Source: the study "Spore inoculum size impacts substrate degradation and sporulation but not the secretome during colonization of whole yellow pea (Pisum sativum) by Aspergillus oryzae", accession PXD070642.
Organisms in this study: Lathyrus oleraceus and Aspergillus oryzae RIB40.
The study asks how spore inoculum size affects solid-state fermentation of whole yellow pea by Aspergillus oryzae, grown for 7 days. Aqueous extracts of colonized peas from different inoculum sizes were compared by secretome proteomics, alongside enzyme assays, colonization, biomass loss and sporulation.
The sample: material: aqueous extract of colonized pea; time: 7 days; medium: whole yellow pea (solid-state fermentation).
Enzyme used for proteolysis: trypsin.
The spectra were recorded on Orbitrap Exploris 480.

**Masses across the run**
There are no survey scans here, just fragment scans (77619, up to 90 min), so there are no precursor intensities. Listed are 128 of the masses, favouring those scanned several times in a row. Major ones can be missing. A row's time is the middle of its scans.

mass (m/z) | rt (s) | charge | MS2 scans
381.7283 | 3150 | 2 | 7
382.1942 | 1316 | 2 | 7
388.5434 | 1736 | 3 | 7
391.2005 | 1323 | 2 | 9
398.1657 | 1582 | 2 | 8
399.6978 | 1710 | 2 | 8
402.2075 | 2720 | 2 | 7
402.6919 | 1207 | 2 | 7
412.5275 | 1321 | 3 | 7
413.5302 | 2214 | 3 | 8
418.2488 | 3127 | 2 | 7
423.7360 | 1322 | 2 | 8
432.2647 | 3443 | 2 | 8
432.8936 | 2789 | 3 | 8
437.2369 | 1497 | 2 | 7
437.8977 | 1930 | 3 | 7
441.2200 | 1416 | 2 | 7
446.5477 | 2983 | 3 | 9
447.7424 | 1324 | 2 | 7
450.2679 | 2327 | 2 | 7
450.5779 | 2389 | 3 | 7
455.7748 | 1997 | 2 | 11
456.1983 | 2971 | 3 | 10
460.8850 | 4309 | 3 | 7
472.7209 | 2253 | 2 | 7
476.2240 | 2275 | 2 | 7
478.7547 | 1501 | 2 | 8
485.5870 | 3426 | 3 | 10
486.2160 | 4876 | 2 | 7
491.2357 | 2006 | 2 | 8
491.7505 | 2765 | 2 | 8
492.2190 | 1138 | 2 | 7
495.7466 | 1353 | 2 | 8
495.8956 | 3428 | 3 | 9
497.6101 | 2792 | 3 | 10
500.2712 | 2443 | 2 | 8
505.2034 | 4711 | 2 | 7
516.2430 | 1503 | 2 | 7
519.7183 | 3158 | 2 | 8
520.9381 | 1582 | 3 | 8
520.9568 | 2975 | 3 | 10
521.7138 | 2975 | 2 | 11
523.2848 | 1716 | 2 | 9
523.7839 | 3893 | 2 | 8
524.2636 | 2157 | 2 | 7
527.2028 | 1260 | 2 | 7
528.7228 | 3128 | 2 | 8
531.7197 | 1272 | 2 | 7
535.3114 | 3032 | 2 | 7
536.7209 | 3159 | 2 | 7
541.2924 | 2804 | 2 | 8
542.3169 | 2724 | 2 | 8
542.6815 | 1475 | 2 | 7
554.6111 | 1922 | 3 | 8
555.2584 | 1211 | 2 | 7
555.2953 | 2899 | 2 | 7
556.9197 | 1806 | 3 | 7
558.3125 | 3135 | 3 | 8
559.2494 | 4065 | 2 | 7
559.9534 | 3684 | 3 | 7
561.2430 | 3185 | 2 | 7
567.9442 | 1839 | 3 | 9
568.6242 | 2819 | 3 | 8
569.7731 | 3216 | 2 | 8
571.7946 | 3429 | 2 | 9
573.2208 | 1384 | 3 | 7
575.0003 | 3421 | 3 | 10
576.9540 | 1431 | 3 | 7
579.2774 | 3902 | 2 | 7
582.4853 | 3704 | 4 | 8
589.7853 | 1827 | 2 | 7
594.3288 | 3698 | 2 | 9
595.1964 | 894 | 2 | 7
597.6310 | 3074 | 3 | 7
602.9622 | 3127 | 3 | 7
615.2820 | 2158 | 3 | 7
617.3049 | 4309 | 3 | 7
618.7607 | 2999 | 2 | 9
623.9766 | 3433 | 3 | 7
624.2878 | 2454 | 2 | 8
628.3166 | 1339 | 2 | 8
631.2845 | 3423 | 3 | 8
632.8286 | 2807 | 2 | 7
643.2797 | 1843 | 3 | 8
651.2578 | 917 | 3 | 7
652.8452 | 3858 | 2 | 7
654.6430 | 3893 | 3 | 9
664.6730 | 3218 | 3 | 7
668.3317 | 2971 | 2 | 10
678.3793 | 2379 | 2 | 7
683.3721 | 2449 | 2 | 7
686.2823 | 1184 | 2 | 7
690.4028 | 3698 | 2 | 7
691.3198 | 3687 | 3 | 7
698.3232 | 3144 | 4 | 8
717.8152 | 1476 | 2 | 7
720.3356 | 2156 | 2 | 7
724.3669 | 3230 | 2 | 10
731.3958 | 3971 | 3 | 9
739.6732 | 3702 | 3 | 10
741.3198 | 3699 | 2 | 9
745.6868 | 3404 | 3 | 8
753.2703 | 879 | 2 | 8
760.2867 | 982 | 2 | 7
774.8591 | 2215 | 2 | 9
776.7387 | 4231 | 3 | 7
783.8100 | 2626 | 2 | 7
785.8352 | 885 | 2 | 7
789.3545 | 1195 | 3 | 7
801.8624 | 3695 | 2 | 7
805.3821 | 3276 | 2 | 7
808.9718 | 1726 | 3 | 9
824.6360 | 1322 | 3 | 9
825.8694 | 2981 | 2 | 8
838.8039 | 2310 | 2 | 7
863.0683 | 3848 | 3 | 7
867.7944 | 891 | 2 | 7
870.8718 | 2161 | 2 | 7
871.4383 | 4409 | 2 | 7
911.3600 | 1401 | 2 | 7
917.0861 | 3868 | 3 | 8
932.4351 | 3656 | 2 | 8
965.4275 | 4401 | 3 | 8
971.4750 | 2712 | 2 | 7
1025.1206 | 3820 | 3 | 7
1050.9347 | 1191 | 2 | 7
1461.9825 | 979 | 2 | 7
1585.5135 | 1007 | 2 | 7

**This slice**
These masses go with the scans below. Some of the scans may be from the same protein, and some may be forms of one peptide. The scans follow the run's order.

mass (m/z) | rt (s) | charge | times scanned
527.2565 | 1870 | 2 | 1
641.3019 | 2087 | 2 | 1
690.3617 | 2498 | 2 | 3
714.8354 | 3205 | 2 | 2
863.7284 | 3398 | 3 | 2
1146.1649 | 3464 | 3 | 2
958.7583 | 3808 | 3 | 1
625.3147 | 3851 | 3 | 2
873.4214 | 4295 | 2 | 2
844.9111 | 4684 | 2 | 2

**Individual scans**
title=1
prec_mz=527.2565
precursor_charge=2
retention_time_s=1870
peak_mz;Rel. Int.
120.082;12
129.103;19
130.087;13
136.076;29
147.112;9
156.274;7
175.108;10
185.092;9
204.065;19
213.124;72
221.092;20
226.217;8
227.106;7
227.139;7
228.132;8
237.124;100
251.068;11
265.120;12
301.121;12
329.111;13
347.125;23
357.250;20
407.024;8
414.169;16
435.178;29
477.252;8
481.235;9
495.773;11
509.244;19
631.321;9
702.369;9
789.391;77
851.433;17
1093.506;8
Annotated peaks:
147.112 → y1 +K
357.250 → y3 +PL
631.321 → y5 +C(+57.02)N
789.391 → y7 +SA
265.120 → b2 +TY
129.103 → y1-H2O
130.087 → y1-NH3
237.124 → a2
136.076 → Y immonium
Proposed peptide: TYSAC(+57.02)NPLK
How sure: 0.99
Other possibilities: none in contention

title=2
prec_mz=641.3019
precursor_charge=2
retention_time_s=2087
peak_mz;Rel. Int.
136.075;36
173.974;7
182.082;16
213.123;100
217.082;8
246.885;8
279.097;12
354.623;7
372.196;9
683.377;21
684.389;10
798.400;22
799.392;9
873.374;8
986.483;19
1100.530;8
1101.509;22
Annotated peaks:
182.082 → y1 +Y
683.377 → b7
798.400 → b8 +D
986.483 → b10 +TS
1100.530 → b11 +N
279.097 → y2-NH3
217.082 → DT internal
136.075 → Y immonium
Proposed peptide: KGDAPTIDTSNY
How sure: 0.90
Other possibilities: none in contention

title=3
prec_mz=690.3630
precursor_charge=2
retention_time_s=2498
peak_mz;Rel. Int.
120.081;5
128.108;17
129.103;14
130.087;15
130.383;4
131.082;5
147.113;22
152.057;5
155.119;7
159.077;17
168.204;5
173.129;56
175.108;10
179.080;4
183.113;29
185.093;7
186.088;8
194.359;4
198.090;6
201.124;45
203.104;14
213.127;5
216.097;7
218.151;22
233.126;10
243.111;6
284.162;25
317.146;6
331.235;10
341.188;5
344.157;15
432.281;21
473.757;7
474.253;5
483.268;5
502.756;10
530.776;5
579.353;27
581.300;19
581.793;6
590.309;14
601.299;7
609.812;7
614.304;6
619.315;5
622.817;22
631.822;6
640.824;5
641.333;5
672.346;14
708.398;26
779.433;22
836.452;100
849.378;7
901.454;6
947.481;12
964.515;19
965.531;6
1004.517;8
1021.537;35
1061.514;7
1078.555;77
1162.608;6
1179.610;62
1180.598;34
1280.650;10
Annotated peaks:
147.113 → y1 +K
218.151 → y2 +A
331.235 → y3 +L
432.281 → y4 +T
579.353 → y5 +F
708.398 → y6 +E
779.433 → y7 +A
836.452 → y8 +G
964.515 → y9 +Q
1021.537 → y10 +G
1078.555 → y11 +G
1179.610 → y12 +T
590.309 → y12 2+
1280.650 → y13 +T
640.824 → y13 2+
201.124 → b2 +VT
601.299 → b7
129.103 → y1-H2O
130.087 → y1-NH3
947.481 → y9-NH3
473.757 → y9-H2O 2+
474.253 → y9-NH3 2+
1004.517 → y10-NH3
502.756 → y10-NH3 2+
1061.514 → y11-NH3
530.776 → y11-H2O 2+
581.300 → y12-H2O 2+
581.793 → y12-NH3 2+
631.822 → y13-H2O 2+
183.113 → b2-H2O
284.162 → b3-H2O
341.188 → b4-H2O
173.129 → a2
131.082 → TG-CO internal
159.077 → TG internal
175.108 → TT-CO internal
185.093 → TT-H2O internal
186.088 → GQ internal
198.090 → TGG-H2O internal
203.104 → TT internal
216.097 → TGG internal
243.111 → GGQ internal
317.146 → TTGG internal
344.157 → TGGQ internal
120.081 → F immonium
Proposed peptide: VTTGGQGAEFTLAK
How sure: 0.99
Other possibilities: none in contention

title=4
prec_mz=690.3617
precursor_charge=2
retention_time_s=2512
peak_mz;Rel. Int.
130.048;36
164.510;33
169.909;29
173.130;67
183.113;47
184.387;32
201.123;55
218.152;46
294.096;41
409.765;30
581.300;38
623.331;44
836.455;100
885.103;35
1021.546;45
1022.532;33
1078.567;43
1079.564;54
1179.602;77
Same precursor as scan 3 and at about the same time. The peaks in common include that scan's b2, y2, y8, y10, y11 and y12.
Annotated peaks:
218.152 → y2 +AK
836.455 → y8
1021.546 → y10 +GQ
1078.567 → y11 +G
1179.602 → y12 +T
201.123 → b2 +VT
581.300 → y12-H2O 2+
183.113 → b2-H2O
173.130 → a2
1079.564 → y11 iso1
Proposed peptide: VTTGGQGAEFTLAK
How sure: 0.90
Other possibilities: none in contention

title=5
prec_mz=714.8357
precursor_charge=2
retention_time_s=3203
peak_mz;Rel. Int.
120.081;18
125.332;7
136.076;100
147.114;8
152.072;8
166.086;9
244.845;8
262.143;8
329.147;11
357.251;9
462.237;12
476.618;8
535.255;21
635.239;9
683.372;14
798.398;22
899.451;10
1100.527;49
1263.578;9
Against scan 2, the neutral mass is about 147.07 Da heavier. Recurring here: that scan's b7, b8 and b11. Shifted by that mass: that scan's y1 to 329.147 (y2 here).
Annotated peaks:
166.086 → y1 +F
329.147 → y2 +Y
683.372 → b7
798.398 → b8 +D
899.451 → b9 +T
1100.527 → b11 +SN
1263.578 → b12 +Y
120.081 → F immonium
136.076 → Y immonium
Proposed peptide: KGDAPTIDTSNYF
How sure: 0.85
Other possibilities: none in contention

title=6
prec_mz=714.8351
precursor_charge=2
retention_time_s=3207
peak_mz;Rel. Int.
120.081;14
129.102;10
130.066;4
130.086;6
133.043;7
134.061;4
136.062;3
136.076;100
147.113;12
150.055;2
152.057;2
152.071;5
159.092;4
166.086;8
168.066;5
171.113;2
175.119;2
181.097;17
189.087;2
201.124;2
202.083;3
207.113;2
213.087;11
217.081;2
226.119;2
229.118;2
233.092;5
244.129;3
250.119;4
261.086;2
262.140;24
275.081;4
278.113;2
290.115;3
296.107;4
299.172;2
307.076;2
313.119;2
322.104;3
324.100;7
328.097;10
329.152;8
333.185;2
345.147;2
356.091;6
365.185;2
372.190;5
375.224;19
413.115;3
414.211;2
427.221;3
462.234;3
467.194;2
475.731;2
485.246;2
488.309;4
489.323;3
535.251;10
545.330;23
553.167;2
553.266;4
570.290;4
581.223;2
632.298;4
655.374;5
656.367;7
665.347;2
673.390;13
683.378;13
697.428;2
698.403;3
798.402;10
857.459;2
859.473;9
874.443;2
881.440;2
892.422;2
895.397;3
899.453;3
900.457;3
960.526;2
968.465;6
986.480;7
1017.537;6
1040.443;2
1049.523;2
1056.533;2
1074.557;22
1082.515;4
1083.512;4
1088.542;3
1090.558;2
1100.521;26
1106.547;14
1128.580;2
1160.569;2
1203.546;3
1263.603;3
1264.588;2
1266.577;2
The same precursor as scan 5 and at about the same time. Recurring here: that scan's b7, b8, b9, b11, b12, y1 and y2.
Annotated peaks:
166.086 → y1 +F
329.152 → y2 +Y
372.190 → b4
570.290 → b6 +PT
683.378 → b7 +I
798.402 → b8 +D
899.453 → b9 +T
986.480 → b10 +S
1100.521 → b11 +N
1263.603 → b12 +Y
632.298 → b12 2+
553.266 → b6-NH3
333.185 → b7-H2O 2+
881.440 → b9-H2O
968.465 → b10-H2O
1082.515 → b11-H2O
1083.512 → b11-NH3
427.221 → PTID internal
120.081 → F immonium
136.076 → Y immonium
900.457 → b9 iso1
Proposed peptide: KGDAPTIDTSNYF
How sure: 0.98
Other possibilities: none in contention

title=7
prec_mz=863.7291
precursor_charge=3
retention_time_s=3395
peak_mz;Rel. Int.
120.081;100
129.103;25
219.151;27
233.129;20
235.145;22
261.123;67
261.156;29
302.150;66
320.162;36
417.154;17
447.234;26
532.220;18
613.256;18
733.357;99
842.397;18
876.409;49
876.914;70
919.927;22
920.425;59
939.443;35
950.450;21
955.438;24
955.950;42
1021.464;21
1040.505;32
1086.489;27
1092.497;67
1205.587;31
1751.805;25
Annotated peaks:
261.156 → y2 +NK
447.234 → y3 +W
939.443 → y7
1040.505 → y8 +T
1751.805 → y14
876.409 → y14 2+
919.927 → y15 2+ +S
955.438 → y16 2+ +A
320.162 → b3 +ATF
129.103 → y1-H2O
302.150 → b3-H2O
842.397 → p-CH4SO 3+
120.081 → F immonium
876.914 → y14 2+ iso1
Proposed peptide: ATFVNM(+15.99)ASPQADYHTYTIDWNK
How sure: 0.90
Other possibilities: none in contention

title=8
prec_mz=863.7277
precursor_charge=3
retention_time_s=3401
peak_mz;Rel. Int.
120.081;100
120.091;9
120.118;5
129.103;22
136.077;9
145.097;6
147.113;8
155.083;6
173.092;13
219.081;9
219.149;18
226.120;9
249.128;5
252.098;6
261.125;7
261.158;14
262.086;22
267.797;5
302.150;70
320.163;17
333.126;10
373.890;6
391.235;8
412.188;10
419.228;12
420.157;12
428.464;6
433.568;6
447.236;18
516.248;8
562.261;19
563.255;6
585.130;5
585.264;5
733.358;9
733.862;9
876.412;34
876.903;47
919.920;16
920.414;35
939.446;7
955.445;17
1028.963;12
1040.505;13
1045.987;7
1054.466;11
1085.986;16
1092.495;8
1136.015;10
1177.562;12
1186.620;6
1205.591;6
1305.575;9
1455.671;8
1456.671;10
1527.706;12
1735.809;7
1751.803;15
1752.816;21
The same precursor as scan 7 and at about the same time. The peaks in common include that scan's y2, y3, y7, y8, y14, y14 2+, y15 2+ and y16 2+.
Annotated peaks:
147.113 → y1 +K
261.158 → y2 +N
447.236 → y3 +W
562.261 → y4 +D
939.446 → y7 +YTI
1040.505 → y8 +T
1177.562 → y9 +H
1455.671 → y11 +DY
1751.803 → y14 +PQA
876.412 → y14 2+
919.920 → y15 2+ +S
955.445 → y16 2+ +A
1028.963 → y17 2+ +M(+15.99)
1085.986 → y18 2+ +N
173.092 → b2 +AT
320.163 → b3 +F
419.228 → b4 +V
129.103 → y1-H2O
155.083 → b2-H2O
302.150 → b3-H2O
516.248 → b5-NH3
145.097 → a2
391.235 → a4
219.081 → M(+15.99)A internal
226.120 → PQ internal
262.086 → NM(+15.99) internal
333.126 → NM(+15.99)A internal
420.157 → NM(+15.99)AS internal
120.081 → F immonium
136.077 → Y immonium
1456.671 → y11 iso1
1752.816 → y14 iso1
Proposed peptide: ATFVNM(+15.99)ASPQADYHTYTIDWNK
How sure: 0.99
Other possibilities: none in contention

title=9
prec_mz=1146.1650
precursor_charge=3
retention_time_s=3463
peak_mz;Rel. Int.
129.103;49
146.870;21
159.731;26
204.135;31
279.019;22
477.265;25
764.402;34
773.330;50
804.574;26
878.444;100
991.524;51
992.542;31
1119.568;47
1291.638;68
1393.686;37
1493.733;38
Annotated peaks:
204.135 → y2 +GK
477.265 → y5 +TTA
764.402 → y7 +WT
878.444 → y9 +GG
991.524 → y10 +L
1119.568 → y12 +GA
1291.638 → y14 +GD
1493.733 → y16 +TT
773.330 → b7
129.103 → y1-H2O
Proposed peptide: ESGC(+57.02)KPNPGM(+15.99)GSNFNSDFTTGDGALGGWTTTAGK via the M+1 peak
How sure: 0.60
Other possibilities: ESGC(+57.02)KPNP(+15.99)GMGSNFNSDFTTGDGALGGWTTTAGK via the M+1 peak, probability 0.15; ESGC(+57.02)KPNPGM(+15.99)GSNFN(+0.98)SDFTTGDGALGGWTTTAGK, probability 0.05; ESGC(+57.02)KPNPGM(+15.99)GSN(+0.98)FNSDFTTGDGALGGWTTTAGK, probability 0.05

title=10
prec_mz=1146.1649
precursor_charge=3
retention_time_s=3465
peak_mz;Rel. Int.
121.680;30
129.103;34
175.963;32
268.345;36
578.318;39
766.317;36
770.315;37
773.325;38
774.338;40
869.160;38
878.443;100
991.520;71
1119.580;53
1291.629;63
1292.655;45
Annotated peaks:
578.318 → y6
878.443 → y9 +GGW
991.520 → y10 +L
1119.580 → y12 +GA
1291.629 → y14 +GD
773.325 → b7
129.103 → y1-H2O
Proposed peptide: ESGC(+57.02)KPNPGM(+15.99)GSNFNSDFTTGDGALGGWTTTAGK via the M+1 peak
How sure: 0.40
Other possibilities: ESGC(+57.02)KPNP(+15.99)GMGSNFNSDFTTGDGALGGWTTTAGK via the M+1 peak, probability 0.10
Localization is not certain.

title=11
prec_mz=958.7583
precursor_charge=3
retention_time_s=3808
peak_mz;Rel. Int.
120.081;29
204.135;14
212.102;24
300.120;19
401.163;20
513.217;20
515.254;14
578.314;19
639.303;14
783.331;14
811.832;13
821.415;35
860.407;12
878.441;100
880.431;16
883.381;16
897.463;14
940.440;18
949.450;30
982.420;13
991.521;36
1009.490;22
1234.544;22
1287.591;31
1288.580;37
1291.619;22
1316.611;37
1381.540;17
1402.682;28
Annotated peaks:
204.135 → y2 +GK
578.314 → y6
821.415 → y8 +GW
878.441 → y9 +G
991.521 → y10 +L
1291.619 → y14
212.102 → b2 +PN
513.217 → b5 +PGM(+15.99)
1381.540 → b13
120.081 → F immonium
Proposed peptide: PNPGM(+15.99)GSNFNSDFTTGDGALGGWTTTAGK
How sure: 0.65
Other possibilities: PNP(+15.99)GMGSNFNSDFTTGDGALGGWTTTAGK, probability 0.25
Localization is not certain.

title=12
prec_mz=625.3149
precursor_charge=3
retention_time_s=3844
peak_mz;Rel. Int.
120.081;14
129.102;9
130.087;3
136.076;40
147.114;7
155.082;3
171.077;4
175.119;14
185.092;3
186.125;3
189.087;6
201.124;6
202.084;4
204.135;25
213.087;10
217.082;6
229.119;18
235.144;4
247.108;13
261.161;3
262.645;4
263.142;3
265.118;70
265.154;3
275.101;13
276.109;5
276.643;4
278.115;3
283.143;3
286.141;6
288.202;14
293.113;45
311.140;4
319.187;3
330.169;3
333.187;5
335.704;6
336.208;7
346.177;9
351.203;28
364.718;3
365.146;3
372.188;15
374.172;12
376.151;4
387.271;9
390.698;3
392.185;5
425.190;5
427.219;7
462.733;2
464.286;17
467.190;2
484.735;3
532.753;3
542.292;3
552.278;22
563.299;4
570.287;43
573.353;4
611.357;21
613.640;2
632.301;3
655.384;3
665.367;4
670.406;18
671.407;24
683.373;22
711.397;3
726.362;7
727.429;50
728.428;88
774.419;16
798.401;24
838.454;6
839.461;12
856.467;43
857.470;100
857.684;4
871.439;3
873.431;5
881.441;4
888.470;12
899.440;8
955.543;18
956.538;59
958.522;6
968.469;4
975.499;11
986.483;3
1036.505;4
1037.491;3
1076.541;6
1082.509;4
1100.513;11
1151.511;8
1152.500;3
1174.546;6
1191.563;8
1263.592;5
Relative to scan 5, the neutral mass is about 445.27 Da heavier. The peaks in common include scan 5's b7, b8, b9, b11 and b12. Shifted by that mass: scan 5's y1 to 611.357 (y5 here), y2 to 774.419 (y6 here).
Annotated peaks:
147.114 → y1 +K
204.135 → y2 +G
351.203 → y3 +F
464.286 → y4 +L
611.357 → y5 +F
774.419 → y6 +Y
888.470 → y7 +N
975.499 → y8 +S
1076.541 → y9 +T
1191.563 → y10 +D
873.431 → y16 2+
186.125 → b2 +KG
372.188 → b4 +DA
570.287 → b6 +PT
683.373 → b7 +I
798.401 → b8 +D
899.440 → b9 +T
986.483 → b10 +S
1100.513 → b11 +N
1263.592 → b12 +Y
632.301 → b12 2+
129.102 → y1-H2O
130.087 → y1-NH3
871.439 → y7-NH3
1174.546 → y10-NH3
283.143 → b3-H2O
552.278 → b6-H2O
276.643 → b6-H2O 2+
665.367 → b7-H2O
333.187 → b7-H2O 2+
390.698 → b8-H2O 2+
881.441 → b9-H2O
968.469 → b10-H2O
484.735 → b10-H2O 2+
1082.509 → b11-H2O
542.292 → a6
330.169 → TID internal
365.146 → SNY internal
427.219 → PTID internal
120.081 → F immonium
136.076 → Y immonium
Proposed peptide: KGDAPTIDTSNYFLFGK
How sure: 0.99
Other possibilities: none in contention
Apparently also in the isolation window: EYVEGPWVLR, 2+, precursor 624.32. Ions: y1 175.119, y2 288.202, b2 293.113, y3 387.271, b3 392.185, y4 573.353, y5 670.406, y6 727.429, y7 856.467, y8 955.543

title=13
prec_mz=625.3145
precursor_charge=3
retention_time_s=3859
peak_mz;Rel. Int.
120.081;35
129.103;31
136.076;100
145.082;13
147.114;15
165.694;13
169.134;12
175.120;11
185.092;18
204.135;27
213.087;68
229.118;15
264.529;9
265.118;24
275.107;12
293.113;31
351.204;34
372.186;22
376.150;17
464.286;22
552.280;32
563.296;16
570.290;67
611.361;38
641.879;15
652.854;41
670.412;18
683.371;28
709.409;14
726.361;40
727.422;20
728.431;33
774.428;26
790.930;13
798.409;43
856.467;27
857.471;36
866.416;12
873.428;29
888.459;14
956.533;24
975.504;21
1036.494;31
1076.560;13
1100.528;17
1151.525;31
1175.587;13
Same precursor as scan 12 and at about the same time. The peaks in common include that scan's y3, y4, y5, y6, y7, y8, y9 and y16 2+.
Annotated peaks:
147.114 → y1 +K
204.135 → y2 +G
351.204 → y3 +F
464.286 → y4 +L
611.361 → y5 +F
774.428 → y6 +Y
888.459 → y7 +N
975.504 → y8 +S
1076.560 → y9 +T
873.428 → y16 2+
372.186 → b4
570.290 → b6 +PT
683.371 → b7 +I
798.409 → b8 +D
1100.528 → b11 +TSN
129.103 → y1-H2O
552.280 → b6-H2O
229.118 → ID internal
120.081 → F immonium
136.076 → Y immonium
Proposed peptide: KGDAPTIDTSNYFLFGK
How sure: 0.99
Other possibilities: none in contention

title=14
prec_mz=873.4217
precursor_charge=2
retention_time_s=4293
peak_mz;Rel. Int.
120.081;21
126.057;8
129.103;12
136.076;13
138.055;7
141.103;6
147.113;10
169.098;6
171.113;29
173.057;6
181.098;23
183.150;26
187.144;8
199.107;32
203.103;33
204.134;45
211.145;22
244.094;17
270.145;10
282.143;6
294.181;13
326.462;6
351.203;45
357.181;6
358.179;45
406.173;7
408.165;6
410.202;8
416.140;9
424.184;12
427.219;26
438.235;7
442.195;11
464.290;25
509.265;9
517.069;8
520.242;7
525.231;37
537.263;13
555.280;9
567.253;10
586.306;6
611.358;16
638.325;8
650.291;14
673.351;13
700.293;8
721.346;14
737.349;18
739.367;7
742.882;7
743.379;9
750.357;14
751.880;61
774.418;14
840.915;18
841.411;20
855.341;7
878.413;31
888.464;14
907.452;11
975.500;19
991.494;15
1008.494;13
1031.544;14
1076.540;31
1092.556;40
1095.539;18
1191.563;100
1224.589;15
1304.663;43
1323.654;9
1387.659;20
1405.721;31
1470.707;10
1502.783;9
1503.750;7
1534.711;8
Against scan 13, this peptide measures about 128.09 Da lighter. Shared peaks include that scan's y2, y3, y4, y5, y6, y7, y8 and y9. Moved by the same mass: that scan's b4 to 244.094 (b3 here), b6 to 442.195 (b5 here), b7 to 555.280 (b6 here).
Annotated peaks:
147.113 → y1 +K
204.134 → y2 +G
351.203 → y3 +F
464.290 → y4 +L
611.358 → y5 +F
774.418 → y6 +Y
888.464 → y7 +N
975.500 → y8 +S
1076.540 → y9 +T
1191.563 → y10 +D
1304.663 → y11 +I
1405.721 → y12 +T
751.880 → y13 2+ +P
173.057 → b2 +GD
244.094 → b3 +A
442.195 → b5 +PT
555.280 → b6 +I
129.103 → y1-H2O
742.882 → y13-H2O 2+
743.379 → y13-NH3 2+
424.184 → b5-H2O
537.263 → b6-H2O
141.103 → AP-CO internal
169.098 → AP internal
171.113 → PT-CO internal
181.098 → PT-H2O internal
199.107 → PT internal
270.145 → APT internal
427.219 → PTID internal
120.081 → F immonium
136.076 → Y immonium
Proposed peptide: GDAPTIDTSNYFLFGK
How sure: 0.99
Other possibilities: none in contention

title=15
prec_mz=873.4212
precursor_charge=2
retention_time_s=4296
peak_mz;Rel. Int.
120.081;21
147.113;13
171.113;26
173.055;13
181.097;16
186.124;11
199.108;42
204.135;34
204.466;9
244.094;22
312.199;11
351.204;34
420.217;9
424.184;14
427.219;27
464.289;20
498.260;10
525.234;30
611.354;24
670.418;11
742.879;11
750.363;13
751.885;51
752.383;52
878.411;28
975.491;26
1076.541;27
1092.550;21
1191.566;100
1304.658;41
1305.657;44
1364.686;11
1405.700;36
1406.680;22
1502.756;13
Same precursor as scan 14 and at about the same time. The peaks in common include that scan's y4, y5, y8, y9, y10, y11, y12 and y13 2+.
Annotated peaks:
147.113 → y1 +K
204.135 → y2 +G
351.204 → y3 +F
464.289 → y4 +L
611.354 → y5 +F
975.491 → y8 +SNY
1076.541 → y9 +T
1191.566 → y10 +D
1304.658 → y11 +I
1405.700 → y12 +T
1502.756 → y13 +P
751.885 → y13 2+
173.055 → b2 +GD
244.094 → b3 +A
186.124 → y2-H2O
742.879 → y13-H2O 2+
424.184 → b5-H2O
171.113 → PT-CO internal
181.097 → PT-H2O internal
199.108 → PT internal
427.219 → PTID internal
120.081 → F immonium
752.383 → y13 2+ iso1
1305.657 → y11 iso1
Proposed peptide: GDAPTIDTSNYFLFGK
How sure: 0.99
Other possibilities: none in contention

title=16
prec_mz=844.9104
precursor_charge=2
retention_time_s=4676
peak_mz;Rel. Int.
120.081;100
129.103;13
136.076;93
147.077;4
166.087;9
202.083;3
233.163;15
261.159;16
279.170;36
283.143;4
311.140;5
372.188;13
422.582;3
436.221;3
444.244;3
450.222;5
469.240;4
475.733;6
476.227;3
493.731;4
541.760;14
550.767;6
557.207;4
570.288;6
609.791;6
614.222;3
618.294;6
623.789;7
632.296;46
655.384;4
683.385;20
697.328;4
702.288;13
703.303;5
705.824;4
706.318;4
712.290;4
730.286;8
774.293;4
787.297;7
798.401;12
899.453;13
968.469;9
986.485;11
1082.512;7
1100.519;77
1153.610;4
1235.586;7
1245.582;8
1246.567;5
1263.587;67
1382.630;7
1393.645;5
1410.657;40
Compared with scan 13, the neutral mass is about 185.12 Da lighter. The peaks in common include that scan's b4, b6, b7, b8 and b11. Moved by the same mass: that scan's y3 to 166.087 (y1 here), y4 to 279.170 (y2 here).
Annotated peaks:
166.087 → y1 +F
279.170 → y2 +L
372.188 → b4
469.240 → b5 +P
570.288 → b6 +T
683.385 → b7 +I
798.401 → b8 +D
899.453 → b9 +T
450.222 → b9 2+
986.485 → b10 +S
1100.519 → b11 +N
550.767 → b11 2+
1263.587 → b12 +Y
632.296 → b12 2+
1410.657 → b13 +F
705.824 → b13 2+
261.159 → y2-H2O
283.143 → b3-H2O
968.469 → b10-H2O
1082.512 → b11-H2O
541.760 → b11-H2O 2+
1245.582 → b12-H2O
1246.567 → b12-NH3
623.789 → b12-NH3 2+
1393.645 → b13-NH3
697.328 → b13-NH3 2+
1235.586 → a12
202.083 → SN internal
311.140 → YF internal
120.081 → F immonium
136.076 → Y immonium
Proposed peptide: KGDAPTIDTSNYFLF
How sure: 0.99
Other possibilities: none in contention

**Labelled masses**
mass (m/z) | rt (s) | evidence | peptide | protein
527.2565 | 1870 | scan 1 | TYSAC(+57.02)NPLK | Crh-like protein (Q2UQV1)
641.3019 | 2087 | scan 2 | KGDAPTIDTSNY | Crh-like protein (Q2UQV1)
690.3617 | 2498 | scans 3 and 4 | VTTGGQGAEFTLAK | Crh-like protein (Q2UQV1)
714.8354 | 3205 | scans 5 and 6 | KGDAPTIDTSNYF | Crh-like protein (Q2UQV1)
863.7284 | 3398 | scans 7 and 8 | ATFVNM(+15.99)ASPQADYHTYTIDWNK | Crh-like protein (Q2UQV1)
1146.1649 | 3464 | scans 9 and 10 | ESGC(+57.02)KPNPGM(+15.99)GSNFNSDFTTGDGALGGWTTTAGK via the M+1 peak (modification uncertain) | Crh-like protein (Q2UQV1)
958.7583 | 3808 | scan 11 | PNPGM(+15.99)GSNFNSDFTTGDGALGGWTTTAGK (site uncertain) | Crh-like protein (Q2UQV1)
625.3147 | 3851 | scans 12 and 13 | KGDAPTIDTSNYFLFGK | Crh-like protein (Q2UQV1)
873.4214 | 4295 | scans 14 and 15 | GDAPTIDTSNYFLFGK | Crh-like protein (Q2UQV1)
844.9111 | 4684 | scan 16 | KGDAPTIDTSNYFLF | Crh-like protein (Q2UQV1)

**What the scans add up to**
- Scans 1, 2, 3, 4, 5, 6, 7, 8, 9, 11, 12, 13, 14, 15 and 16: 10 peptides of Crh-like protein (AO090005001090, Q2UQV1). These scans cover residues 21-94 and 149-170 of its 445 residues. Scan 10 may belong here too.